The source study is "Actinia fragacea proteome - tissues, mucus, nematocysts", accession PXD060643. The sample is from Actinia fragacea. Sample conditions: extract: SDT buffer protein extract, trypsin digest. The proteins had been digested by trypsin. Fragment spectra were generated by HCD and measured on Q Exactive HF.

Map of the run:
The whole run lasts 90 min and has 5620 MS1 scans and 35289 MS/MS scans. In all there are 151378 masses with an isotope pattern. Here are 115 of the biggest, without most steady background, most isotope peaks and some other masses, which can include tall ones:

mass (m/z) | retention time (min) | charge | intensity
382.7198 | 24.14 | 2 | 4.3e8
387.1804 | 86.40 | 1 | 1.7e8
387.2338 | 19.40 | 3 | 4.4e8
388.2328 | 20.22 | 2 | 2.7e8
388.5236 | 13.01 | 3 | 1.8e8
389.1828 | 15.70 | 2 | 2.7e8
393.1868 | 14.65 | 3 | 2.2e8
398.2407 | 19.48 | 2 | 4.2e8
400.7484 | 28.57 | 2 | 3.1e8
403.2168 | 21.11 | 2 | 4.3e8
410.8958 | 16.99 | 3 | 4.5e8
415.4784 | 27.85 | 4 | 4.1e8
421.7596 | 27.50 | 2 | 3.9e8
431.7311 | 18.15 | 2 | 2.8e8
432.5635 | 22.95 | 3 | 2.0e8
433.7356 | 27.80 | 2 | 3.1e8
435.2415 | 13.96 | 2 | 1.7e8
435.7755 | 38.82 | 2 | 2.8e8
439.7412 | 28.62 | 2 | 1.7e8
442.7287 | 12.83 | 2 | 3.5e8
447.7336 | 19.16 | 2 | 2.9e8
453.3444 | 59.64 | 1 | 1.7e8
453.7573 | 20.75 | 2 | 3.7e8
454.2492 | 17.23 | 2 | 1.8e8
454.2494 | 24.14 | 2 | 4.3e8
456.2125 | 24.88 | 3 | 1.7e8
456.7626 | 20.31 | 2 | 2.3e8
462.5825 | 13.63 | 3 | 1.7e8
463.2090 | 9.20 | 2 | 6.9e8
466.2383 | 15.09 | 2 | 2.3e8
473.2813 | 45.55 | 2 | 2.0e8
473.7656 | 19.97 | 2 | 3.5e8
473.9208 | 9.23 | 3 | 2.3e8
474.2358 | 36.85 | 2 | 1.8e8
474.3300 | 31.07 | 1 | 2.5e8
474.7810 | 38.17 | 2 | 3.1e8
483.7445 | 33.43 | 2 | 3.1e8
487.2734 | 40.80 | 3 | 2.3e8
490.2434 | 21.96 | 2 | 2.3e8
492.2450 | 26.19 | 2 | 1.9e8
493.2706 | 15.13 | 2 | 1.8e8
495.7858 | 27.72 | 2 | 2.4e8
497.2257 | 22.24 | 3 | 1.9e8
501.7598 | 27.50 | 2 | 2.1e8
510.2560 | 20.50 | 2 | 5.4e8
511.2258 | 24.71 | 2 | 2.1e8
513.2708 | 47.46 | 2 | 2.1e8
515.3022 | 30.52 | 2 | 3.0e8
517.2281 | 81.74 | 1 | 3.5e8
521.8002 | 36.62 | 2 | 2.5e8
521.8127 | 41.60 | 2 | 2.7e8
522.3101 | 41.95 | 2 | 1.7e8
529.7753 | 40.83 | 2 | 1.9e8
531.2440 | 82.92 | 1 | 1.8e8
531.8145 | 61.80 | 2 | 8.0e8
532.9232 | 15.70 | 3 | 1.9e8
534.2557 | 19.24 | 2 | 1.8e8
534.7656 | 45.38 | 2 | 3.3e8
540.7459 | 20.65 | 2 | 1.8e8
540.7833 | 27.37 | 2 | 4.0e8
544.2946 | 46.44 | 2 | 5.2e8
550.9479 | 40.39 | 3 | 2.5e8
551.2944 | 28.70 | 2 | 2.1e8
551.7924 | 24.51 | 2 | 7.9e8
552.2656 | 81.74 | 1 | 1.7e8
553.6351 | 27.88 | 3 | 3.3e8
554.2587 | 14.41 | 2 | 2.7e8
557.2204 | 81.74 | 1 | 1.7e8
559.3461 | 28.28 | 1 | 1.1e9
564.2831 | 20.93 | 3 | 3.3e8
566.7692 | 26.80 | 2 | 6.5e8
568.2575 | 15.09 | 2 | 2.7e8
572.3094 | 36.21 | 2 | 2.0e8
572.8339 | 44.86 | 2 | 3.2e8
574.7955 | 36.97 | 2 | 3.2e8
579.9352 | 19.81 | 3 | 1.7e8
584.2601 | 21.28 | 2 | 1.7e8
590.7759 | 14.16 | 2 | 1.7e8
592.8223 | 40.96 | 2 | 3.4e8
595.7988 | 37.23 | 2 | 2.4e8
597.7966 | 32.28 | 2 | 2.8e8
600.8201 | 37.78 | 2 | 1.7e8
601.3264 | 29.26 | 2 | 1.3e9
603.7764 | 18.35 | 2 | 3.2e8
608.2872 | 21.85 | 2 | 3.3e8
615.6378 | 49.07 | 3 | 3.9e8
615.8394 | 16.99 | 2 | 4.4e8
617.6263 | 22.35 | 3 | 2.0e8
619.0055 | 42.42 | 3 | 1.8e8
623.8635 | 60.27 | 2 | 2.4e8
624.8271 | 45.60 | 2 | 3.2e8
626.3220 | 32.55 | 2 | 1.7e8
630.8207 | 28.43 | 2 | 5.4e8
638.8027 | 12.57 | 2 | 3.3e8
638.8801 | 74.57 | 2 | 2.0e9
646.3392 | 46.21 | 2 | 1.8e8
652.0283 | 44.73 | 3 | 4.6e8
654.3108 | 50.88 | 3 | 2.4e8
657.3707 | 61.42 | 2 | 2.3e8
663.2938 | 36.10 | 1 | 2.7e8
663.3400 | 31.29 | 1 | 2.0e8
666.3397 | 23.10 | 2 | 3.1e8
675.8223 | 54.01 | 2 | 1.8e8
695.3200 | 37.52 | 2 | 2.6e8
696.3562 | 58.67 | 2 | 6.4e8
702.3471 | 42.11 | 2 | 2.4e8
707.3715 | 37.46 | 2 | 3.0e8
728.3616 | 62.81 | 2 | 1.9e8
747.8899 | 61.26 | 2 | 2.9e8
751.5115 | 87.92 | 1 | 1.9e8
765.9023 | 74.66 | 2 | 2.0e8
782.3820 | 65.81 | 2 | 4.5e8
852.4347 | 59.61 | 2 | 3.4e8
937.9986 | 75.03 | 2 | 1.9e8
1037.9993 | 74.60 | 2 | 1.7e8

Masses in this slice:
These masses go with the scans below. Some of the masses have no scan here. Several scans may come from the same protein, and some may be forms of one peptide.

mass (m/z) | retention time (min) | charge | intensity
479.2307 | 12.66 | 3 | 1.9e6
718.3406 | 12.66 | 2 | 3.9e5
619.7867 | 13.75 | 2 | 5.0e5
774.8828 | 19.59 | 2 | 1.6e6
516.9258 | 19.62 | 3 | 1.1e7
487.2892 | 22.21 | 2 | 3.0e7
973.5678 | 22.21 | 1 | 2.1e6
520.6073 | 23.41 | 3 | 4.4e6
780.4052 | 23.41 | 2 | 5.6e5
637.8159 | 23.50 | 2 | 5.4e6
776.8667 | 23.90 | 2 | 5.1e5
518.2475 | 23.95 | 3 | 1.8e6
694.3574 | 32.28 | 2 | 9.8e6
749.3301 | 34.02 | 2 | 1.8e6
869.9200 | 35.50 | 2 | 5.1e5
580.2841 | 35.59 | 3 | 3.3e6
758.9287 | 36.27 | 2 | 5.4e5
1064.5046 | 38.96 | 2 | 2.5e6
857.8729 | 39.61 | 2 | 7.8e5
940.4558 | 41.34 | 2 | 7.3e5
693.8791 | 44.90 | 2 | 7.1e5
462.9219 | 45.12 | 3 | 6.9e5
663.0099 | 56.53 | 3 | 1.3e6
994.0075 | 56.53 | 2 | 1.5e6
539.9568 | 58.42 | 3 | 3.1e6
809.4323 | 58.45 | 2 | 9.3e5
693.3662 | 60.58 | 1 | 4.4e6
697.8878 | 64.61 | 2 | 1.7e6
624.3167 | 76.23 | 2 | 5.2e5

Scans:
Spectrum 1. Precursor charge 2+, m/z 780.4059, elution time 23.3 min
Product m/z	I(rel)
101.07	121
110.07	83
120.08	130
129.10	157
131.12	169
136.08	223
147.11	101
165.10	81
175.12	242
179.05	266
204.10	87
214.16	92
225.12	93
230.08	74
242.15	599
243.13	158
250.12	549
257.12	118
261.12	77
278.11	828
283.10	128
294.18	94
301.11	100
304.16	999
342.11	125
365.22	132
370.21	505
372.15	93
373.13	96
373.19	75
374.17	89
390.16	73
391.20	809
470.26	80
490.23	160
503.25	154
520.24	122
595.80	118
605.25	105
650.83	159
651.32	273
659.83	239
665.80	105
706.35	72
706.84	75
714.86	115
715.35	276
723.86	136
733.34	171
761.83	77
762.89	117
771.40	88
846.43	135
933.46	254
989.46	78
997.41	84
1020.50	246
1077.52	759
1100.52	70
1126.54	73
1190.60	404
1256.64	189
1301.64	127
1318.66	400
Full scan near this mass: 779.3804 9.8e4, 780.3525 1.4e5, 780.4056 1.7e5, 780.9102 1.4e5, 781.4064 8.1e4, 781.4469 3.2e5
Fragment assignments: {"175.12": "y1 +R", "304.16": "y2 +E", "490.23": "y4 +AD", "605.25": "y5 +D", "733.34": "y6 +K", "846.43": "y7 +L", "933.46": "y8 +S", "1020.50": "y9 +S", "1077.52": "y10 +G", "1190.60": "y11 +L", "595.80": "y11^2", "1318.66": "y12 +Q", "659.83": "y12^2", "723.86": "y13^2 +Q", "242.15": "b2 +IQ", "370.21": "b3 +Q", "1256.64": "b12", "1301.64": "y12-NH3", "650.83": "y12-H2O^2", "651.32": "y12-NH3^2", "714.86": "y13-H2O^2", "715.35": "y13-NH3^2", "225.12": "b2-NH3", "214.16": "a2", "771.40": "prec-H2O^2", "257.12": "int. QQ", "101.07": "Q immonium"}
Hits:
- IQQLGSSLKDADER (secure, 99%)

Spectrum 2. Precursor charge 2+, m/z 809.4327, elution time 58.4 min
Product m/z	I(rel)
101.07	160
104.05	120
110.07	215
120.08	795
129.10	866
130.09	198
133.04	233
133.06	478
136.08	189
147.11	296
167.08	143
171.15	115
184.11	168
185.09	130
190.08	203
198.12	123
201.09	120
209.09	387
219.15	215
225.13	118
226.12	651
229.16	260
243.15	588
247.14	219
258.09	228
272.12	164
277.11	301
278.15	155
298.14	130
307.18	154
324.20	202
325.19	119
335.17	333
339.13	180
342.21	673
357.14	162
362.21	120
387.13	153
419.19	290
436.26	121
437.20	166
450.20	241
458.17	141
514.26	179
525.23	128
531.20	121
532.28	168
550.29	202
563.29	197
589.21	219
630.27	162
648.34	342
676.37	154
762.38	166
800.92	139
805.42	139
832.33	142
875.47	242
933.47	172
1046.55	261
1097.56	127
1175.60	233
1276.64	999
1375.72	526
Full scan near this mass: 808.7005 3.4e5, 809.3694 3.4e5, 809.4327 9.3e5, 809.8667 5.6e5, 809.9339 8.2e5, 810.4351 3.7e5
Fragment assignments: {"147.11": "y1 +K", "278.15": "y2 +M", "335.17": "y3 +G", "450.20": "y4 +D", "563.29": "y5 +I", "676.37": "y6 +I", "805.42": "y7 +E", "933.47": "y8 +Q", "1046.55": "y9 +L", "1175.60": "y10 +E", "1276.64": "y11 +T", "1375.72": "y12 +V", "243.15": "b2 +NK", "342.21": "b3 +V", "129.10": "y1-H2O", "130.09": "y1-NH3", "225.13": "b2-H2O", "226.12": "b2-NH3", "324.20": "b3-H2O", "325.19": "b3-NH3", "800.92": "prec-NH3^2", "101.07": "Q immonium", "104.05": "M immonium"}
Hits:
- NKVTELQEIIDGMK (secure, 99%)

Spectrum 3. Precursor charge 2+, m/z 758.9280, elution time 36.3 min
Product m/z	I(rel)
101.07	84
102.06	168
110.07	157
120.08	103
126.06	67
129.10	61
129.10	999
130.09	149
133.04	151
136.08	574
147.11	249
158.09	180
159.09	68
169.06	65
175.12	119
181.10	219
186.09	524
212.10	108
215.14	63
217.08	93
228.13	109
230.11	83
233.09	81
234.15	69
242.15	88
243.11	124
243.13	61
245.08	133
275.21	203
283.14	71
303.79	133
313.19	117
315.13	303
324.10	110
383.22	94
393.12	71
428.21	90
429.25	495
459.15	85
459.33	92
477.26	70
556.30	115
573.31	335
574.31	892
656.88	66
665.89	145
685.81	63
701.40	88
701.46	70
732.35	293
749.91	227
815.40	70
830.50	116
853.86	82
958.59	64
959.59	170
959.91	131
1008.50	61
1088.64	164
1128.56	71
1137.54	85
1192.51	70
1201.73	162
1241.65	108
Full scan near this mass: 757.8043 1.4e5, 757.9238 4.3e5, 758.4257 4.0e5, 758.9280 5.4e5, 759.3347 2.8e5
Fragment assignments: {"147.11": "y1 +K", "275.21": "y2 +K", "459.33": "y4 +AL", "701.46": "y6 +LE", "830.50": "y7 +E", "958.59": "y8 +K", "186.09": "b2 +NA", "315.13": "b3 +E", "428.21": "b4 +L", "129.10": "y1-H2O", "130.09": "y1-NH3", "169.06": "b2-NH3", "158.09": "a2", "102.06": "E immonium", "959.59": "y8+i"}
Hits:
- NAELEKELEALKK at M+2 (secure, 99%)

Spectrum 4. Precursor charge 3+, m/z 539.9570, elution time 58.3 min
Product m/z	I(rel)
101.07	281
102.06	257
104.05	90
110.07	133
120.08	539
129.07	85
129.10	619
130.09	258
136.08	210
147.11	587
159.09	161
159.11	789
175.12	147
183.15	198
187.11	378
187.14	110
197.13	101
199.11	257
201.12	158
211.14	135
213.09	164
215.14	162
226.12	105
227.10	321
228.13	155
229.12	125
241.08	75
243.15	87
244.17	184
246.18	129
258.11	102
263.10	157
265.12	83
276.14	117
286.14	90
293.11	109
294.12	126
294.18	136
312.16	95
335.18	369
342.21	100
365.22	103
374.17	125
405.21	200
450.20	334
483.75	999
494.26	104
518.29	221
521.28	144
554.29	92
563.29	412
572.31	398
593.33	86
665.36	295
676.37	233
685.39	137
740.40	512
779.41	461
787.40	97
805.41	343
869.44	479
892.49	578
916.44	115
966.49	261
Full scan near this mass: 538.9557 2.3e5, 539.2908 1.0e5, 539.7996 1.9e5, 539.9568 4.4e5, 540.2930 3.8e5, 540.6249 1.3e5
The same neutral mass as scan 2, at another charge and at about the same time. Recurring here: scan 2's b2, b3, y1, y3, y4, y5, y6 and y7.
Fragment assignments: {"147.11": "y1 +K", "335.18": "y3 +GM", "450.20": "y4 +D", "563.29": "y5 +I", "676.37": "y6 +I", "805.41": "y7 +E", "243.15": "b2 +NK", "342.21": "b3 +V", "572.31": "b5 +TE", "685.39": "b6 +L", "129.10": "y1-H2O", "130.09": "y1-NH3", "787.40": "y7-H2O", "916.44": "y8-NH3", "226.12": "b2-NH3", "554.29": "b5-H2O", "286.14": "int. IDG", "101.07": "Q immonium", "102.06": "E immonium", "104.05": "M immonium"}
Hits:
- NKVTELQEIIDGMK (secure, 99%)
Another precursor seems to contribute: LPEFVEAFK, 2+, precursor 540.29. Ions: b2 211.14, y2 294.18, y3 365.22, y4 494.26, y5 593.33, y6 740.40, y7 869.44, y8 966.49

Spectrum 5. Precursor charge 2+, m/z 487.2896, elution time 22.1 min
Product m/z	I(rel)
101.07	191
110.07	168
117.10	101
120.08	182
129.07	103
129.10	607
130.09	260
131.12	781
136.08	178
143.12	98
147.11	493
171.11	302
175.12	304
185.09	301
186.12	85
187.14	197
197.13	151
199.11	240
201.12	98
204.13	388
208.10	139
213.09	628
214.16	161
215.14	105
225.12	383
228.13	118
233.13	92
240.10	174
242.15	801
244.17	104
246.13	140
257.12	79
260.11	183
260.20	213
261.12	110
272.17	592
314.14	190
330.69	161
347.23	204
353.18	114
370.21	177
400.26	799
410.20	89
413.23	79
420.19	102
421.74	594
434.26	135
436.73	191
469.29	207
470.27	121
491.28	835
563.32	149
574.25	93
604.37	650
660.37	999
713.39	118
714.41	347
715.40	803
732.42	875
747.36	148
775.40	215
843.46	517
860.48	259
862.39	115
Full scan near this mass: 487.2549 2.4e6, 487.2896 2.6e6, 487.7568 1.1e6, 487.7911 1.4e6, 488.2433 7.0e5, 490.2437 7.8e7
Relative to scan 1, this peptide measures about 586.23 Da lighter. The peaks in common include scan 1's b2 and b3. Shifted by that mass: scan 1's y6 to 147.11 (y1 here), y7 to 260.20 (y2 here), y8 to 347.23 (y3 here), y9 to 434.26 (y4 here), y10 to 491.28 (y5 here).
Fragment assignments: {"147.11": "y1 +K", "260.20": "y2 +L", "347.23": "y3 +S", "434.26": "y4 +S", "491.28": "y5 +G", "604.37": "y6 +L", "732.42": "y7 +Q", "860.48": "y8 +Q", "242.15": "b2 +IQ", "370.21": "b3 +Q", "129.10": "y1-H2O", "130.09": "y1-NH3", "714.41": "y7-H2O", "715.40": "y7-NH3", "843.46": "y8-NH3", "421.74": "y8-H2O^2", "225.12": "b2-NH3", "353.18": "b3-NH3", "214.16": "a2", "143.12": "int. LG-CO", "171.11": "int. LG", "201.12": "int. SL", "257.12": "int. QQ", "101.07": "Q immonium"}
Hits:
- IQQLGSSLK (secure, 99%)

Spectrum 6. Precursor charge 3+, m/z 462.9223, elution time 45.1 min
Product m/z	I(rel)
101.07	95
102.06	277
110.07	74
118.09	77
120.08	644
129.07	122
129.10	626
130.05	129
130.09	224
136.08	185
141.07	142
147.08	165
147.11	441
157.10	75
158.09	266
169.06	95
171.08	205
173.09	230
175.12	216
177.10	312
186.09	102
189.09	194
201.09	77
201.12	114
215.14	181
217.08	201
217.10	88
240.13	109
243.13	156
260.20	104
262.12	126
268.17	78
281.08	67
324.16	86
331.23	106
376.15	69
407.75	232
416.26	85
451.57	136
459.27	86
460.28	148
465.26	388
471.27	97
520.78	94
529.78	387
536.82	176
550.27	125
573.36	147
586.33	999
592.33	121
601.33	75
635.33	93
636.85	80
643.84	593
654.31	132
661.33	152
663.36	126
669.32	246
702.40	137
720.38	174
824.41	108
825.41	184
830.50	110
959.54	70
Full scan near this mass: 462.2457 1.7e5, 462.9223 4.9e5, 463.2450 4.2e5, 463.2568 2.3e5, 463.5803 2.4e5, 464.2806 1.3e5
Fragment assignments: {"147.11": "y1 +K", "260.20": "y2 +L", "331.23": "y3 +A", "460.28": "y4 +E", "573.36": "y5 +L", "702.40": "y6 +E", "830.50": "y7 +K", "959.54": "y8 +E", "536.82": "y9^2 +L", "601.33": "y10^2 +E", "636.85": "y11^2 +A", "186.09": "b2 +NA", "129.10": "y1-H2O", "130.09": "y1-NH3", "471.27": "y8-H2O^2", "592.33": "y10-H2O^2", "169.06": "b2-NH3", "158.09": "a2", "102.06": "E immonium"}
Hits:
- NAELEKELEALK (secure, 99%)

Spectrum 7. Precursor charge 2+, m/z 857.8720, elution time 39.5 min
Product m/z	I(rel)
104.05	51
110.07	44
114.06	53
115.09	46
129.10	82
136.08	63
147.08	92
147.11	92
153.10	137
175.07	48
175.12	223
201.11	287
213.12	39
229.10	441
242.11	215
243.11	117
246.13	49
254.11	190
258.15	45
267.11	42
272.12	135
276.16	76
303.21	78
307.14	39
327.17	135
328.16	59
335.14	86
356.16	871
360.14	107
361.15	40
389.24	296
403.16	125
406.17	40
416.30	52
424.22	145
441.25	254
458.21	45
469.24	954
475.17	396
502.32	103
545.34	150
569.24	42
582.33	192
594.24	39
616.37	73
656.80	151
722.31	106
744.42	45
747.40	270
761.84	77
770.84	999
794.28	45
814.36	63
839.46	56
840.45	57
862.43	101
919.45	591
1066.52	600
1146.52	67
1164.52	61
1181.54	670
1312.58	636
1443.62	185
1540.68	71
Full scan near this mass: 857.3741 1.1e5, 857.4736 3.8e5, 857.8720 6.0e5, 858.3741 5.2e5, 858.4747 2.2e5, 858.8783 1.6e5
Fragment assignments: {"175.12": "y1 +R", "303.21": "y2 +K", "416.30": "y3 +I", "545.34": "y4 +E", "747.40": "y6 +SD", "862.43": "y7 +D", "919.45": "y8 +G", "1066.52": "y9 +F", "1181.54": "y10 +D", "1312.58": "y11 +M", "656.80": "y11^2", "1443.62": "y12 +M", "722.31": "y12^2", "1540.68": "y13 +P", "770.84": "y13^2", "814.36": "y14^2 +S", "175.07": "b2 +SS", "272.12": "b3 +P", "403.16": "b4 +M", "1164.52": "y10-NH3", "761.84": "y13-H2O^2", "254.11": "b3-H2O", "147.08": "a2", "201.11": "int. PM-CO", "229.10": "int. PM", "360.14": "int. PMM", "475.17": "int. PMMD", "104.05": "M immonium"}
Hits:
- SSPMMDFGDSDEIKR (secure, 99%)

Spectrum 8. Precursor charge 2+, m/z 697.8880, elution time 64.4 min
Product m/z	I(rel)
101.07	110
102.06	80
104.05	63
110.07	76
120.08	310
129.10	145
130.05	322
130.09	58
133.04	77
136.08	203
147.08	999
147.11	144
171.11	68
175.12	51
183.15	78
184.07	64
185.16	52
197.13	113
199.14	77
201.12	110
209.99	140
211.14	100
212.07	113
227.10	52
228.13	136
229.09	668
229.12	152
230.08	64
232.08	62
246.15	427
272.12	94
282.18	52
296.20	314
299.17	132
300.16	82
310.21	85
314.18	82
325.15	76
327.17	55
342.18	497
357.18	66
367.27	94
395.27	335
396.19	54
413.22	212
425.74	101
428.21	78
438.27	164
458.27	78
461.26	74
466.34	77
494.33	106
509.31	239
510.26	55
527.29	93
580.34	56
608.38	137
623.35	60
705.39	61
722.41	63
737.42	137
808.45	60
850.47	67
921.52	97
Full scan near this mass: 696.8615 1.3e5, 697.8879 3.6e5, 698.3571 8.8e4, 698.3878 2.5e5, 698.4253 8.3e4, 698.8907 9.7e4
Fragment assignments: {"147.08": "y1 +Q", "246.15": "y2 +V", "229.09": "b2 +NN", "342.18": "b3 +I", "413.22": "b4 +A", "623.35": "b6 +PI", "722.41": "b7 +V", "850.47": "b8 +Q", "921.52": "b9 +A", "130.05": "y1-NH3", "228.13": "y2-H2O", "229.12": "y2-NH3", "357.18": "y3-H2O", "527.29": "y5-H2O", "212.07": "b2-NH3", "325.15": "b3-NH3", "396.19": "b4-NH3", "705.39": "b7-NH3", "314.18": "a3", "171.11": "int. AV", "183.15": "int. PI-CO", "211.14": "int. PI", "282.18": "int. IAP", "299.17": "int. NIA", "300.16": "int. AVE", "310.21": "int. PIV", "395.27": "int. IAPI", "428.21": "int. QAVE", "438.27": "int. PIVQ", "509.31": "int. PIVQA", "608.38": "int. PIVQAV", "101.07": "Q immonium", "102.06": "E immonium"}
Hits:
- NNIAPIVQAVEVQ (secure, 99%)

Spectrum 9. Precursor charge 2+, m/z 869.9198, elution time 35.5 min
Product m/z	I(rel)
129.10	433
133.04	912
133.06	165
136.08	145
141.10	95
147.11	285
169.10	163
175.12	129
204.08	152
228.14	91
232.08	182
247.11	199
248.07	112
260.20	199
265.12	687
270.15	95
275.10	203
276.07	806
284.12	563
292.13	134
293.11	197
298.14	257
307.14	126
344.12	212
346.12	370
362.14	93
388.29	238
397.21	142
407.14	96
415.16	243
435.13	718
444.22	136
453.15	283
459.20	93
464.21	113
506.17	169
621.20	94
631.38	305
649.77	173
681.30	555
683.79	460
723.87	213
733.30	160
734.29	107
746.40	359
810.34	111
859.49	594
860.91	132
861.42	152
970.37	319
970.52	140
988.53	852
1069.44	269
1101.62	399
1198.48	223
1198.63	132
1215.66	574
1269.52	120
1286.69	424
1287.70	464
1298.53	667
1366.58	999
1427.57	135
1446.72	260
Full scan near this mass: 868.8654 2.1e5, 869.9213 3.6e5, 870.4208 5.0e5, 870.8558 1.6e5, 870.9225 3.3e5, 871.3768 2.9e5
Fragment assignments: {"147.11": "y1 +K", "260.20": "y2 +L", "388.29": "y3 +K", "631.38": "y5 +NE", "746.40": "y6 +D", "859.49": "y7 +I", "988.53": "y8 +E", "1101.62": "y9 +L", "1215.66": "y10 +N", "1286.69": "y11 +A", "1446.72": "y12 +C(cam)", "723.87": "y12^2", "293.11": "b2 +EY", "453.15": "b3 +C(cam)", "129.10": "y1-H2O", "970.52": "y8-H2O", "1198.63": "y10-NH3", "275.10": "b2-H2O", "435.13": "b3-H2O", "506.17": "b4-H2O", "621.20": "b5-NH3", "733.30": "b6-H2O", "734.29": "b6-NH3", "265.12": "a2", "860.91": "prec-H2O^2", "204.08": "int. C(cam)A-CO", "228.14": "int. NL", "232.08": "int. C(cam)A", "346.12": "int. C(cam)AN", "459.20": "int. C(cam)ANL", "133.04": "C(cam) immonium", "136.08": "Y immonium", "861.42": "prec-H2O^2+i", "1287.70": "y11+i"}
Hits:
- EYC(cam)ANLEIDNEKLK (secure, 99%)

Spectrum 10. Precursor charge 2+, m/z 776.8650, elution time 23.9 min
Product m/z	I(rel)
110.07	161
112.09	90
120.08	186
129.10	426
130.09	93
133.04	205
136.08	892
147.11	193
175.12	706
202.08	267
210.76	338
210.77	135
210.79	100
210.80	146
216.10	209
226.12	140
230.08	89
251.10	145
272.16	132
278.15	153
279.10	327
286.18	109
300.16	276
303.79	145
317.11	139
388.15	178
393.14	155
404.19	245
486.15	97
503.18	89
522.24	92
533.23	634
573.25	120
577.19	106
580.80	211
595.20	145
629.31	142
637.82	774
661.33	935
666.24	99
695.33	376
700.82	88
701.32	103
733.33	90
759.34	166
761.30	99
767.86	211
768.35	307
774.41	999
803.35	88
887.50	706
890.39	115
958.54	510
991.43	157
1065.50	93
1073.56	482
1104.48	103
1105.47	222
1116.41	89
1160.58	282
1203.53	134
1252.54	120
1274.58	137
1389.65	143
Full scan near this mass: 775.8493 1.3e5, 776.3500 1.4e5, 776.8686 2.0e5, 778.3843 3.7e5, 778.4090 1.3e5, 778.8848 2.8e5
Fragment assignments: {"175.12": "y1 +R", "404.19": "y3 +ND", "533.23": "y4 +E", "661.33": "y5 +K", "774.41": "y6 +L", "887.50": "y7 +L", "958.54": "y8 +A", "1073.56": "y9 +D", "1160.58": "y10 +S", "580.80": "y10^2", "637.82": "y11^2 +N", "1389.65": "y12 +D", "695.33": "y12^2", "279.10": "b2 +YD", "393.14": "b3 +N", "595.20": "b5 +SD", "666.24": "b6 +A", "629.31": "y11-NH3^2", "577.19": "b5-H2O", "761.30": "b7-H2O", "251.10": "a2", "767.86": "prec-H2O^2", "768.35": "prec-NH3^2", "202.08": "int. NS", "230.08": "int. DN", "300.16": "int. DAL", "317.11": "int. DNS", "388.15": "int. NSDA", "112.09": "R-NH3 immonium", "136.08": "Y immonium"}
Hits:
- YDNSDALLKENDR (secure, 99%)

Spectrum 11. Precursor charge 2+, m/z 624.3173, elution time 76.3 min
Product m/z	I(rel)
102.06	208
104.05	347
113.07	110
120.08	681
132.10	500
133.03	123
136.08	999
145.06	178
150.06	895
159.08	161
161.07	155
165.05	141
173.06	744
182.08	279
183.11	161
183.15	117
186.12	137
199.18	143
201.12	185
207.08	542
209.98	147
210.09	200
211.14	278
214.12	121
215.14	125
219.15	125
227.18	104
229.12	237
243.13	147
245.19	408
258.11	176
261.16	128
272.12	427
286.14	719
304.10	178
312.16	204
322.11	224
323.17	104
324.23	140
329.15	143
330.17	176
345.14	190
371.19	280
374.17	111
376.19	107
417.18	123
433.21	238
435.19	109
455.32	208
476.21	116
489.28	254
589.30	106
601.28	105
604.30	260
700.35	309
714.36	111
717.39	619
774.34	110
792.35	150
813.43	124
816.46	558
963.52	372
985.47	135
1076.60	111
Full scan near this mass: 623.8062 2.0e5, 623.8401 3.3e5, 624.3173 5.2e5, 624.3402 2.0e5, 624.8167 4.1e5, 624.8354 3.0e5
Fragment assignments: {"150.06": "y1 +M", "207.08": "y2 +G", "322.11": "y3 +D", "435.19": "y4 +I", "201.12": "b2 +VT", "330.17": "b3 +E", "700.35": "b6 +LQE", "813.43": "b7 +I", "304.10": "y3-H2O", "417.18": "y4-H2O", "183.11": "b2-H2O", "312.16": "b3-H2O", "286.14": "int. IDG", "371.19": "int. ELQ", "102.06": "E immonium", "104.05": "M immonium"}
Hits:
- VTELQEIIDGM (secure, 99%)

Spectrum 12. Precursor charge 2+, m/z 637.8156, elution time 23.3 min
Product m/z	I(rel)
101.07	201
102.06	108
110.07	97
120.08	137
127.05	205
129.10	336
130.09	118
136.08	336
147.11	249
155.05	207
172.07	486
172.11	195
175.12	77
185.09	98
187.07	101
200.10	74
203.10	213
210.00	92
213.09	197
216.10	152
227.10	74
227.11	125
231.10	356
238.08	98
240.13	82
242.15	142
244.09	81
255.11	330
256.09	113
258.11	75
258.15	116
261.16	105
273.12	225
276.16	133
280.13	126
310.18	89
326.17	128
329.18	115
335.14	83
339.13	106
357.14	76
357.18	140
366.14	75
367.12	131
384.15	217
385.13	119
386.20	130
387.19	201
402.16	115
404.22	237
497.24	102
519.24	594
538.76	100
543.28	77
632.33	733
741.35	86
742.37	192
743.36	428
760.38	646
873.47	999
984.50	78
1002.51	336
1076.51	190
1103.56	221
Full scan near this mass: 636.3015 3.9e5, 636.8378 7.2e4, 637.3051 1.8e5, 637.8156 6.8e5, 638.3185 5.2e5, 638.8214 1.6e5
Fragment assignments: {"147.11": "y1 +K", "276.16": "y2 +E", "404.22": "y3 +Q", "519.24": "y4 +D", "632.33": "y5 +L", "760.38": "y6 +Q", "873.47": "y7 +L", "1002.51": "y8 +E", "1103.56": "y9 +T", "172.07": "b2 +GN", "273.12": "b3 +T", "402.16": "b4 +E", "129.10": "y1-H2O", "130.09": "y1-NH3", "258.15": "y2-H2O", "386.20": "y3-H2O", "387.19": "y3-NH3", "742.37": "y6-H2O", "743.36": "y6-NH3", "984.50": "y8-H2O", "543.28": "y9-H2O^2", "155.05": "b2-NH3", "255.11": "b3-H2O", "256.09": "b3-NH3", "384.15": "b4-H2O", "385.13": "b4-NH3", "497.24": "b5-H2O", "203.10": "int. TE-CO", "213.09": "int. TE-H2O", "216.10": "int. NT", "231.10": "int. TE", "242.15": "int. LQ", "244.09": "int. DQ", "258.11": "int. QE", "357.18": "int. QLD", "101.07": "Q immonium", "102.06": "E immonium"}
Hits:
- GNTELQLDQEK (secure, 99%)

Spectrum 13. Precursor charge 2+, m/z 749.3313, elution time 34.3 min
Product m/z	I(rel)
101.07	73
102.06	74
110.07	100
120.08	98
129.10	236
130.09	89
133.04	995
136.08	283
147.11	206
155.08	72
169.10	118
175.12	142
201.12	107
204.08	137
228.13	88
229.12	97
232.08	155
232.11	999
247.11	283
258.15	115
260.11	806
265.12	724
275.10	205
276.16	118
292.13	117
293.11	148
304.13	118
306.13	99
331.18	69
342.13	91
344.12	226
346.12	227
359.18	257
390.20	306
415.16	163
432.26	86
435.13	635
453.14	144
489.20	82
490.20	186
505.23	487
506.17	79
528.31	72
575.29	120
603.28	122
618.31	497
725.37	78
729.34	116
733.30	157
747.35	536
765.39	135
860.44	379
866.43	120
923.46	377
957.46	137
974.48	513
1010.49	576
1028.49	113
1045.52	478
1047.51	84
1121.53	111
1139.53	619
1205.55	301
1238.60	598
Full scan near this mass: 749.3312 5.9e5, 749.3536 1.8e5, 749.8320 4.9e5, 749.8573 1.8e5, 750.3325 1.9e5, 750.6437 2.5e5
Relative to scan 9, the neutral mass is about 241.18 Da lighter. Shared peaks include that scan's b2, b3 and y1. Moved by the same mass: that scan's y5 to 390.20 (y3 here), y6 to 505.23 (y4 here), y7 to 618.31 (y5 here), y8 to 747.35 (y6 here), y9 to 860.44 (y7 here).
Fragment assignments: {"147.11": "y1 +K", "276.16": "y2 +E", "390.20": "y3 +N", "505.23": "y4 +D", "618.31": "y5 +I", "747.35": "y6 +E", "860.44": "y7 +L", "974.48": "y8 +N", "1045.52": "y9 +A", "1205.55": "y10 +C(cam)", "293.11": "b2 +EY", "453.14": "b3 +C(cam)", "129.10": "y1-H2O", "130.09": "y1-NH3", "258.15": "y2-H2O", "729.34": "y6-H2O", "957.46": "y8-NH3", "1028.49": "y9-NH3", "275.10": "b2-H2O", "435.13": "b3-H2O", "506.17": "b4-H2O", "733.30": "b6-H2O", "102.06": "a1", "265.12": "a2", "201.12": "int. ID-CO", "204.08": "int. C(cam)A-CO", "228.13": "int. NL", "229.12": "int. ID", "232.08": "int. C(cam)A", "346.12": "int. C(cam)AN", "133.04": "C(cam) immonium", "136.08": "Y immonium"}
Hits:
- EYC(cam)ANLEIDNEK (secure, 99%)

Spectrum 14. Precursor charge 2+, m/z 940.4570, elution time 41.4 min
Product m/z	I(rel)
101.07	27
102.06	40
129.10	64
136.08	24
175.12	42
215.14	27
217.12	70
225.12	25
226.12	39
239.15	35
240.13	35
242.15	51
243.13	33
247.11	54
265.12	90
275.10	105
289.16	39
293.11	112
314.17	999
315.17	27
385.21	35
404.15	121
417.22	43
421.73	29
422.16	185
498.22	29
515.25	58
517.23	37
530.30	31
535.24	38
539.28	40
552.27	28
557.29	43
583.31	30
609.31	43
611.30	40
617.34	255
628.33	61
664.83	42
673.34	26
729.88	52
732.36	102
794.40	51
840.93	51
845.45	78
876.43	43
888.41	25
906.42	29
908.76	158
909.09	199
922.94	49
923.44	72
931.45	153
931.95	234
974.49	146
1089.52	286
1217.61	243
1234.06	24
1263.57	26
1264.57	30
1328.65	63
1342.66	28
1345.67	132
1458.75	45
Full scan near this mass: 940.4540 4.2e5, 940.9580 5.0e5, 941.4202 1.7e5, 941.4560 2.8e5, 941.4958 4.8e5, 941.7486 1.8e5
Fragment assignments: none
Hits: no reliable match

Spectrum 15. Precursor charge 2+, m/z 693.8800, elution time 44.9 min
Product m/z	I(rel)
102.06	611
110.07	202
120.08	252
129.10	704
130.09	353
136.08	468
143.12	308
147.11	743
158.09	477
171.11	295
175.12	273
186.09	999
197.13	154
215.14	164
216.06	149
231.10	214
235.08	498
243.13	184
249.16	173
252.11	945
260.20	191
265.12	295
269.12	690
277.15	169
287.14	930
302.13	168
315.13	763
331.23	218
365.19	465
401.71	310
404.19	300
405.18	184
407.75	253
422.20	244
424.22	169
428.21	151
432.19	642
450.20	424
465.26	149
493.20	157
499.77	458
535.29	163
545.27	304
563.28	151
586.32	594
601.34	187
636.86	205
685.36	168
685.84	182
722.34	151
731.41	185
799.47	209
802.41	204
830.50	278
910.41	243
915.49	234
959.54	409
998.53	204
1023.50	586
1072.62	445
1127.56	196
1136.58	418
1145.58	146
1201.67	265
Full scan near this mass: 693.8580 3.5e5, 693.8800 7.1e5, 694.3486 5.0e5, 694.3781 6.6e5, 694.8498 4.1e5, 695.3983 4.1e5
The same neutral mass as scan 6, at another charge and at about the same time. Shared peaks include that scan's b2, y1, y2, y3, y7, y8, y10^2 and y11^2.
Fragment assignments: {"147.11": "y1 +K", "260.20": "y2 +L", "331.23": "y3 +A", "830.50": "y7", "959.54": "y8 +E", "1072.62": "y9 +L", "1201.67": "y10 +E", "601.34": "y10^2", "636.86": "y11^2 +A", "186.09": "b2 +NA", "315.13": "b3 +E", "428.21": "b4 +L", "685.36": "b6 +EK", "1127.56": "b10", "129.10": "y1-H2O", "130.09": "y1-NH3", "158.09": "a2", "287.14": "a3", "102.06": "E immonium"}
Hits:
- NAELEKELEALK (secure, 99%)
Another precursor seems to contribute: NHLIDEIENYK, 2+, precursor 694.35. Ions: b2 252.11, b3 365.19, y3 424.22, b6 722.34, y7 910.41, y8 1023.50, y9 1136.58

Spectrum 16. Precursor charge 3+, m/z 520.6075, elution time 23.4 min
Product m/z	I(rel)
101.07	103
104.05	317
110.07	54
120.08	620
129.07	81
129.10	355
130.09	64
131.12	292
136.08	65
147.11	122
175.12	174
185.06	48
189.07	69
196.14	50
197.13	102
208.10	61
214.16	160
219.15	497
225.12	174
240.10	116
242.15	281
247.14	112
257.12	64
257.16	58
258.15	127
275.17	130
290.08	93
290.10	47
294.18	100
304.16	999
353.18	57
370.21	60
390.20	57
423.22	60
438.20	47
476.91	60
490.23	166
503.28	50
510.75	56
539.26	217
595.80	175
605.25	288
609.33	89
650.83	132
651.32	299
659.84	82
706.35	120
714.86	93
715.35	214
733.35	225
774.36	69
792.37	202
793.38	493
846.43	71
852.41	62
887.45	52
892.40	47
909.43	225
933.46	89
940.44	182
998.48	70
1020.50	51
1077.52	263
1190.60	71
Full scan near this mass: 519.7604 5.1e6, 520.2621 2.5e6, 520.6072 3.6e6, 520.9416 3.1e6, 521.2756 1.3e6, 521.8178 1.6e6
Same neutral mass as scan 1, at another charge and at about the same time. Shared peaks include that scan's y6, y7, y8, y9, y10, y11, y11^2 and y12^2.
Fragment assignments: {"175.12": "y1 +R", "304.16": "y2 +E", "490.23": "y4 +AD", "605.25": "y5 +D", "733.35": "y6 +K", "846.43": "y7 +L", "933.46": "y8 +S", "1020.50": "y9 +S", "510.75": "y9^2", "1077.52": "y10 +G", "539.26": "y10^2", "1190.60": "y11 +L", "595.80": "y11^2", "659.84": "y12^2 +Q", "242.15": "b2 +IQ", "370.21": "b3 +Q", "650.83": "y12-H2O^2", "651.32": "y12-NH3^2", "714.86": "y13-H2O^2", "715.35": "y13-NH3^2", "225.12": "b2-NH3", "353.18": "b3-NH3", "214.16": "a2", "257.12": "int. QQ", "258.15": "int. LGS", "101.07": "Q immonium"}
Hits:
- IQQLGSSLKDADER (secure, 99%)

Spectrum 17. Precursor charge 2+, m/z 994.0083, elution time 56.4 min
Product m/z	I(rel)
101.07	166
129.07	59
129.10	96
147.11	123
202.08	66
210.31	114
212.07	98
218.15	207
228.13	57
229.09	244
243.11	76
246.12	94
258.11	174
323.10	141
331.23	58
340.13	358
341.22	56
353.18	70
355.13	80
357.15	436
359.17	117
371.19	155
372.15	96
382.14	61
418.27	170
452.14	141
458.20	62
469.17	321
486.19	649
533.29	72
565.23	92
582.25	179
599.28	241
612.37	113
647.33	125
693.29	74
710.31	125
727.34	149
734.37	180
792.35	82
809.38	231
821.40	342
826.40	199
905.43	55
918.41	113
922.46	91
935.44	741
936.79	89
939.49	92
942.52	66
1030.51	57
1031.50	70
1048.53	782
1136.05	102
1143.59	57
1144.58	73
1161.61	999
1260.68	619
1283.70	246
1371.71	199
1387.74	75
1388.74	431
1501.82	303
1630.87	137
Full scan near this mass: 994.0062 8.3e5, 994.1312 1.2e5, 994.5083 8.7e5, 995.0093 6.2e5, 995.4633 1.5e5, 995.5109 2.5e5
Fragment assignments: {"147.11": "y1 +K", "218.15": "y2 +A", "331.23": "y3 +I", "418.27": "y4 +S", "533.29": "y5 +D", "647.33": "y6 +N", "734.37": "y7 +S", "821.40": "y8 +S", "935.44": "y9 +N", "1048.53": "y10 +L", "1161.61": "y11 +L", "1260.68": "y12 +V", "1388.74": "y13 +Q", "1501.82": "y14 +L", "1630.87": "y15 +E", "229.09": "b2 +NN", "357.15": "b3 +Q", "486.19": "b4 +E", "599.28": "b5 +L", "727.34": "b6 +Q", "826.40": "b7 +V", "939.49": "b8 +L", "129.10": "y1-H2O", "918.41": "y9-NH3", "1030.51": "y10-H2O", "1031.50": "y10-NH3", "1143.59": "y11-H2O", "1144.58": "y11-NH3", "1371.71": "y13-NH3", "212.07": "b2-NH3", "340.13": "b3-NH3", "469.17": "b4-NH3", "582.25": "b5-NH3", "710.31": "b6-NH3", "809.38": "b7-NH3", "922.46": "b8-NH3", "458.20": "a4", "202.08": "int. NS", "228.13": "int. QV", "243.11": "int. NQ", "258.11": "int. QE", "341.22": "int. LQV", "353.18": "int. QEL-H2O", "371.19": "int. QEL", "372.15": "int. NQE", "101.07": "Q immonium"}
Hits:
- NNQELQVLLNSSNDSIAK (secure, 99%)

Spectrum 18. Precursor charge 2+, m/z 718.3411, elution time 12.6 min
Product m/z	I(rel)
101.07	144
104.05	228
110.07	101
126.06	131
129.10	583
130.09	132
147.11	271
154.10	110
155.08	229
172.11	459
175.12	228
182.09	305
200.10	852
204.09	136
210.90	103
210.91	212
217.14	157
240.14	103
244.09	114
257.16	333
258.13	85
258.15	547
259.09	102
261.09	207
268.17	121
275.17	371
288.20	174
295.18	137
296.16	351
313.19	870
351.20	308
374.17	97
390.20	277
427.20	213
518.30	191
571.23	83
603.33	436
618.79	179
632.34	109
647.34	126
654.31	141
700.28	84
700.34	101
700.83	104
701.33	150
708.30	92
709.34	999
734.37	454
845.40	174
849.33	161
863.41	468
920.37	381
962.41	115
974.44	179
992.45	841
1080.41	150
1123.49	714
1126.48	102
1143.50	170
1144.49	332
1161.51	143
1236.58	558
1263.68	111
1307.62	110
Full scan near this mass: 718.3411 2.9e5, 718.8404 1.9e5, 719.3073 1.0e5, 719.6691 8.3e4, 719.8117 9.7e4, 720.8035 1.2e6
Fragment assignments: {"147.11": "y1 +K", "275.17": "y2 +Q", "390.20": "y3 +D", "518.30": "y4 +K", "647.34": "y5 +E", "734.37": "y6 +S", "863.41": "y7 +E", "992.45": "y8 +E", "1123.49": "y9 +M", "1236.58": "y10 +L", "618.79": "y10^2", "1307.62": "y11 +A", "654.31": "y11^2", "200.10": "b2 +QA", "313.19": "b3 +L", "1161.51": "b10", "129.10": "y1-H2O", "130.09": "y1-NH3", "257.16": "y2-H2O", "258.15": "y2-NH3", "845.40": "y7-H2O", "974.44": "y8-H2O", "182.09": "b2-H2O", "295.18": "b3-H2O", "296.16": "b3-NH3", "427.20": "b4-NH3", "1143.50": "b10-H2O", "1144.49": "b10-NH3", "101.07": "a1", "172.11": "a2", "709.34": "prec-H2O^2", "244.09": "int. DQ", "259.09": "int. EE", "261.09": "int. ME", "374.17": "int. LME", "104.05": "M immonium"}
Hits:
- QALMEESEKDQK (secure, 99%)

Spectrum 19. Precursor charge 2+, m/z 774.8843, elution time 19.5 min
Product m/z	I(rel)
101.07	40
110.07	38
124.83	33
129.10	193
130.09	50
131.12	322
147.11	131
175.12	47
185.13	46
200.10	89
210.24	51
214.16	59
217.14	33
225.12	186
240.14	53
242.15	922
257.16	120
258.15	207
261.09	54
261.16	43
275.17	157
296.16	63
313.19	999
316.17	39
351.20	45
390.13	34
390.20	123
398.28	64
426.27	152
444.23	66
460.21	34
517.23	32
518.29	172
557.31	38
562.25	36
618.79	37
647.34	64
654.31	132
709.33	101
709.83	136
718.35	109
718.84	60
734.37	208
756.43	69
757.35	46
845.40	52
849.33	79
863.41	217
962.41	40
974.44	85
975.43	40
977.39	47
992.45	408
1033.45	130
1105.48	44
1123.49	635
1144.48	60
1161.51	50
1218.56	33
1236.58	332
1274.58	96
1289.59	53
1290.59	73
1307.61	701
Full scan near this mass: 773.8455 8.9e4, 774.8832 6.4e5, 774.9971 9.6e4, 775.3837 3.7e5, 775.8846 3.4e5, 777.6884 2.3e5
Compared with scan 18, this peptide measures about 113.09 Da heavier. Recurring here: scan 18's y6, y7, y8, y9, y10, y10^2, y11 and y11^2. Moved by the same mass: scan 18's b2 to 313.19 (b3 here), b3 to 426.27 (b4 here), b10 to 1274.58 (b11 here).
Fragment assignments: {"147.11": "y1 +K", "275.17": "y2 +Q", "390.20": "y3 +D", "518.29": "y4 +K", "647.34": "y5 +E", "734.37": "y6 +S", "863.41": "y7 +E", "992.45": "y8 +E", "1123.49": "y9 +M", "562.25": "y9^2", "1236.58": "y10 +L", "618.79": "y10^2", "1307.61": "y11 +A", "654.31": "y11^2", "718.35": "y12^2 +Q", "242.15": "b2 +IQ", "313.19": "b3 +A", "426.27": "b4 +L", "557.31": "b5 +M", "1274.58": "b11", "129.10": "y1-H2O", "130.09": "y1-NH3", "257.16": "y2-H2O", "258.15": "y2-NH3", "845.40": "y7-H2O", "974.44": "y8-H2O", "975.43": "y8-NH3", "1105.48": "y9-H2O", "1218.56": "y10-H2O", "1290.59": "y11-NH3", "709.33": "y12-H2O^2", "709.83": "y12-NH3^2", "225.12": "b2-NH3", "296.16": "b3-NH3", "214.16": "a2", "398.28": "a4", "185.13": "int. AL", "200.10": "int. QA", "261.09": "int. ME", "316.17": "int. ALM", "390.13": "int. MEE", "444.23": "int. QALM", "460.21": "int. SEKD", "101.07": "Q immonium"}
Hits:
- IQALMEESEKDQK (secure, 99%)

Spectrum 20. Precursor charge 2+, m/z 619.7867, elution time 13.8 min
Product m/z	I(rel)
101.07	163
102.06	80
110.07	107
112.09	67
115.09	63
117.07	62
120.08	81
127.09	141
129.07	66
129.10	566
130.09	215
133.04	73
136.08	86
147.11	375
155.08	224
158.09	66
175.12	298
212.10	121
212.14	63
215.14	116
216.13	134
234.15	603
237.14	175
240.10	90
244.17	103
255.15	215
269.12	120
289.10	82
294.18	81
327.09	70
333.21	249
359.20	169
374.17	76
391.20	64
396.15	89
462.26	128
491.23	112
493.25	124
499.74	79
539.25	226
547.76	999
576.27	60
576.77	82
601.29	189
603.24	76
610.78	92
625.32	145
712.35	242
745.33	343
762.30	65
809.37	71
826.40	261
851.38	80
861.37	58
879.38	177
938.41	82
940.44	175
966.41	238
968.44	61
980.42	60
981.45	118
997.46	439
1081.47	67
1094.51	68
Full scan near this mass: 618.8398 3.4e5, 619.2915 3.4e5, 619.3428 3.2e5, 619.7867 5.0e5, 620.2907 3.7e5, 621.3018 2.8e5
Fragment assignments: {"147.11": "y1 +K", "234.15": "y2 +S", "333.21": "y3 +V", "462.26": "y4 +E", "625.32": "y5 +Y", "712.35": "y6 +S", "826.40": "y7 +N", "940.44": "y8 +N", "997.46": "y9 +G", "1094.51": "y10 +P", "547.76": "y10^2", "576.27": "y11^2 +G", "129.10": "y1-H2O", "130.09": "y1-NH3", "216.13": "y2-H2O", "809.37": "y7-NH3", "539.25": "y10-NH3^2", "396.15": "b5-NH3", "117.07": "a2", "610.78": "prec-H2O^2", "127.09": "int. GP-CO", "155.08": "int. GP", "212.10": "int. GPG", "269.12": "int. PGN", "102.06": "E immonium", "136.08": "Y immonium", "576.77": "y11^2+i"}
Hits:
- SGPGNNSYEVSK (secure, 99%)

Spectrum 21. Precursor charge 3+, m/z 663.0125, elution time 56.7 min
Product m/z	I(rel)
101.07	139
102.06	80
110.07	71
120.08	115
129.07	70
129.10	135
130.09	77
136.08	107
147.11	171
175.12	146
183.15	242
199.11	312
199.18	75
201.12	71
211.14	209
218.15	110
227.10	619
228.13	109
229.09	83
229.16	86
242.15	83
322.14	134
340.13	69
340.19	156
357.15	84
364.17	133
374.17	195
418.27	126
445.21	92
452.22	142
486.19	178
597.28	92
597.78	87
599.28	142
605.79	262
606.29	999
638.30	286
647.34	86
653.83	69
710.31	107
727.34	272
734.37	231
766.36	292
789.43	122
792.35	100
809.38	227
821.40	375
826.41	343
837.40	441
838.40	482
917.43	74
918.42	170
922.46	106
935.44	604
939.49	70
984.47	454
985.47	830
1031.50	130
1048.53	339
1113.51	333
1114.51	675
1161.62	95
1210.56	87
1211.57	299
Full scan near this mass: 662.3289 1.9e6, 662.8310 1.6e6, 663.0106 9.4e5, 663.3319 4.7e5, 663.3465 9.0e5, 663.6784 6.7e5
The same neutral mass as scan 17, in a different charge state and at about the same time. Shared peaks include that scan's y2, y4, y6, y7, y8, y9, y10 and y11.
Fragment assignments: {"147.11": "y1 +K", "218.15": "y2 +A", "418.27": "y4 +SI", "647.34": "y6 +ND", "734.37": "y7 +S", "821.40": "y8 +S", "935.44": "y9 +N", "1048.53": "y10 +L", "1161.62": "y11 +L", "229.09": "b2 +NN", "357.15": "b3 +Q", "486.19": "b4 +E", "599.28": "b5 +L", "727.34": "b6 +Q", "826.41": "b7 +V", "939.49": "b8 +L", "129.10": "y1-H2O", "130.09": "y1-NH3", "201.12": "y2-NH3", "917.43": "y9-H2O", "918.42": "y9-NH3", "1031.50": "y10-NH3", "340.13": "b3-NH3", "710.31": "b6-NH3", "809.38": "b7-NH3", "922.46": "b8-NH3", "101.07": "Q immonium", "102.06": "E immonium"}
Hits:
- NNQELQVLLNSSNDSIAK (secure, 99%)

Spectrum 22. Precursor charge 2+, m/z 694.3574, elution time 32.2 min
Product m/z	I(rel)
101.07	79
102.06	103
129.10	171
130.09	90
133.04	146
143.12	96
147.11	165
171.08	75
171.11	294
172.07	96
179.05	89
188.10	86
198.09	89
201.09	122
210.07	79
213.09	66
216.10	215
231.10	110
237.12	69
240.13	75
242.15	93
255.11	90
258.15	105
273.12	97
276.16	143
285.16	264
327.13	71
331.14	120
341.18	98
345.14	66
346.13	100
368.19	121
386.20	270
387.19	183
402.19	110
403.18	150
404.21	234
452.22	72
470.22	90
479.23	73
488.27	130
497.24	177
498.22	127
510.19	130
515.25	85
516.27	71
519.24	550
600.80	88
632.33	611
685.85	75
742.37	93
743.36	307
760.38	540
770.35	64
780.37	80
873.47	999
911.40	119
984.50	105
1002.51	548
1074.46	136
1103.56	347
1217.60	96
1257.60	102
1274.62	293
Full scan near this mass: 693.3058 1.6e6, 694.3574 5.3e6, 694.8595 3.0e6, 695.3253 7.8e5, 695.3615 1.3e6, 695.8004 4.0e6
Against scan 12, the neutral mass is about 113.08 Da heavier. Shared peaks include that scan's y2, y3, y4, y5, y6, y7, y8 and y9. Moved by the same mass: scan 12's b2 to 285.16 (b3 here), b3 to 386.20 (b4 here), b4 to 515.25 (b5 here).
Fragment assignments: {"147.11": "y1 +K", "276.16": "y2 +E", "404.21": "y3 +Q", "519.24": "y4 +D", "632.33": "y5 +L", "760.38": "y6 +Q", "873.47": "y7 +L", "1002.51": "y8 +E", "1103.56": "y9 +T", "1217.60": "y10 +N", "1274.62": "y11 +G", "171.11": "b2 +LG", "285.16": "b3 +N", "386.20": "b4 +T", "515.25": "b5 +E", "984.50": "b9", "129.10": "y1-H2O", "130.09": "y1-NH3", "258.15": "y2-H2O", "387.19": "y3-NH3", "742.37": "y6-H2O", "743.36": "y6-NH3", "600.80": "y10-NH3^2", "1257.60": "y11-NH3", "368.19": "b4-H2O", "497.24": "b5-H2O", "498.22": "b5-NH3", "143.12": "a2", "685.85": "prec-NH3^2", "172.07": "int. GN", "188.10": "int. NT-CO", "198.09": "int. NT-H2O", "213.09": "int. TE-H2O", "216.10": "int. NT", "231.10": "int. TE", "242.15": "int. LQ", "255.11": "int. GNT-H2O", "273.12": "int. GNT", "327.13": "int. NTE-H2O", "345.14": "int. NTE", "101.07": "Q immonium", "102.06": "E immonium"}
Hits:
- LGNTELQLDQEK (secure, 99%)

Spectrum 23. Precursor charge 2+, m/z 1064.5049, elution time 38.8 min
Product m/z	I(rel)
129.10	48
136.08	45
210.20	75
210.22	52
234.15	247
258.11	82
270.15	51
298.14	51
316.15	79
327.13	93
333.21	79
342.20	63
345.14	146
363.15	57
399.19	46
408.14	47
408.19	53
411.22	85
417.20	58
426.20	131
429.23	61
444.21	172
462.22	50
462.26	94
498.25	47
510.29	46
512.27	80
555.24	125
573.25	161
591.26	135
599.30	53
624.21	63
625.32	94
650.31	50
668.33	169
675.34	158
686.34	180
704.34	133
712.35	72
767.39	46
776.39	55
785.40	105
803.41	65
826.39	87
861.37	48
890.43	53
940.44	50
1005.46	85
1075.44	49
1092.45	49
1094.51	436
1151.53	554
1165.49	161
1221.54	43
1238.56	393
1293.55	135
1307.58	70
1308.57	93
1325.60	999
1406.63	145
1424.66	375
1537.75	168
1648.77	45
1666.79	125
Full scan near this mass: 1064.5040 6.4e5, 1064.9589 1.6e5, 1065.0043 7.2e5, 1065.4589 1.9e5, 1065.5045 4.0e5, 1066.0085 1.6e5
Relative to scan 20, this peptide measures about 889.44 Da heavier. Recurring here: that scan's y2, y3, y4, y5, y6, y7, y8 and y10.
Fragment assignments: {"234.15": "y2 +SK", "333.21": "y3 +V", "462.26": "y4 +E", "625.32": "y5 +Y", "712.35": "y6 +S", "826.39": "y7 +N", "940.44": "y8 +N", "1094.51": "y10 +PG", "1151.53": "y11 +G", "1238.56": "y12 +S", "1325.60": "y13 +S", "1424.66": "y14 +V", "1537.75": "y15 +L", "1666.79": "y16 +E", "363.15": "b4", "462.22": "b5 +V", "591.26": "b6 +E", "704.34": "b7 +L", "803.41": "b8 +V", "129.10": "y1-H2O", "1221.54": "y12-NH3", "1307.58": "y13-H2O", "1308.57": "y13-NH3", "258.11": "b3-H2O", "345.14": "b4-H2O", "444.21": "b5-H2O", "573.25": "b6-H2O", "686.34": "b7-H2O", "785.40": "b8-H2O", "298.14": "int. SVE-H2O", "316.15": "int. SVE", "342.20": "int. VEL", "417.20": "int. TSVE", "429.23": "int. SVEL", "136.08": "Y immonium"}
Hits:
- SSTSVELVSSGPGNNSYEVSK (secure, 99%)

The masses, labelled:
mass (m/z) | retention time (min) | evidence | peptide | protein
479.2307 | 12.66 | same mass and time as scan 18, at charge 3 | QALMEESEKDQK | GRIP and coiled-coil domain-containing protein 2-like (A0A6P8IJG5)
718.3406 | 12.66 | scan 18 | QALMEESEKDQK | GRIP and coiled-coil domain-containing protein 2-like (A0A6P8IJG5)
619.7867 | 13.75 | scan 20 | SGPGNNSYEVSK | GRIP and coiled-coil domain-containing protein 2-like (A0A6P8IJG5)
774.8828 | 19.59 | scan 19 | IQALMEESEKDQK | GRIP and coiled-coil domain-containing protein 2-like (A0A6P8IJG5)
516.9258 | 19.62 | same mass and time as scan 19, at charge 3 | IQALMEESEKDQK | GRIP and coiled-coil domain-containing protein 2-like (A0A6P8IJG5)
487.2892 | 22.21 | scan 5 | IQQLGSSLK | GRIP and coiled-coil domain-containing protein 2-like (A0A6P8IJG5)
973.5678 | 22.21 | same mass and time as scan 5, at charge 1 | IQQLGSSLK | GRIP and coiled-coil domain-containing protein 2-like (A0A6P8IJG5)
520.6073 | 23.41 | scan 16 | IQQLGSSLKDADER | GRIP and coiled-coil domain-containing protein 2-like (A0A6P8IJG5)
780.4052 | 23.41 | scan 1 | IQQLGSSLKDADER | GRIP and coiled-coil domain-containing protein 2-like (A0A6P8IJG5)
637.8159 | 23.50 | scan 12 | GNTELQLDQEK | GRIP and coiled-coil domain-containing protein 2-like (A0A6P8IJG5)
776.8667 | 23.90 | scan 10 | YDNSDALLKENDR | GRIP and coiled-coil domain-containing protein 2-like (A0A6P8IJG5)
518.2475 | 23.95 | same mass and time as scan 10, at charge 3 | YDNSDALLKENDR | GRIP and coiled-coil domain-containing protein 2-like (A0A6P8IJG5)
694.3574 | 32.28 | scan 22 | LGNTELQLDQEK | GRIP and coiled-coil domain-containing protein 2-like (A0A6P8IJG5)
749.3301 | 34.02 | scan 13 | EYC(cam)ANLEIDNEK | GRIP and coiled-coil domain-containing protein 2-like (A0A6P8IJG5)
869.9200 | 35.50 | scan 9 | EYC(cam)ANLEIDNEKLK | GRIP and coiled-coil domain-containing protein 2-like (A0A6P8IJG5)
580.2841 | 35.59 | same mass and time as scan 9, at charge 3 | EYC(cam)ANLEIDNEKLK | GRIP and coiled-coil domain-containing protein 2-like (A0A6P8IJG5)
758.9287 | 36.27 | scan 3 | NAELEKELEALKK at M+2 | GRIP and coiled-coil domain-containing protein 2-like (A0A6P8IJG5)
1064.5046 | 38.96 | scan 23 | SSTSVELVSSGPGNNSYEVSK | GRIP and coiled-coil domain-containing protein 2-like (A0A6P8IJG5)
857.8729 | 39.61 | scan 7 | SSPMMDFGDSDEIKR | GRIP and coiled-coil domain-containing protein 2-like (A0A6P8IJG5)
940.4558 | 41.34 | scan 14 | unknown | -
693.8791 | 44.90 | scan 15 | NAELEKELEALK | GRIP and coiled-coil domain-containing protein 2-like (A0A6P8IJG5)
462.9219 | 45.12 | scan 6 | NAELEKELEALK | GRIP and coiled-coil domain-containing protein 2-like (A0A6P8IJG5)
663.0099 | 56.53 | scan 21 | NNQELQVLLNSSNDSIAK | GRIP and coiled-coil domain-containing protein 2-like (A0A6P8IJG5)
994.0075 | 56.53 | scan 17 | NNQELQVLLNSSNDSIAK | GRIP and coiled-coil domain-containing protein 2-like (A0A6P8IJG5)
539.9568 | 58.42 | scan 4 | NKVTELQEIIDGMK | GRIP and coiled-coil domain-containing protein 2-like (A0A6P8IJG5)
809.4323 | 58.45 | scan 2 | NKVTELQEIIDGMK | GRIP and coiled-coil domain-containing protein 2-like (A0A6P8IJG5)
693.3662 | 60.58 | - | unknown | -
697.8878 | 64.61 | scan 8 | NNIAPIVQAVEVQ | GRIP and coiled-coil domain-containing protein 2-like (A0A6P8IJG5)
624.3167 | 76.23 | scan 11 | VTELQEIIDGM | GRIP and coiled-coil domain-containing protein 2-like (A0A6P8IJG5)

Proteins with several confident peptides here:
- Scans 1, 2, 3, 4, 5, 6, 7, 8, 9, 10, 11, 12, 13, 15, 16, 17, 18, 19, 20, 21, 22 and 23: 18 peptides of GRIP and coiled-coil domain-containing protein 2-like (LOC116301995, A0A6P8IJG5, Actinia tenebrosa). These scans cover residues 1343-1355, 1382-1394, 1402-1416, 1466-1478, 1508-1519, 1549-1566, 1617-1630, 1633-1646, 1687-1721 and 1757-1769 of its 2836 residues.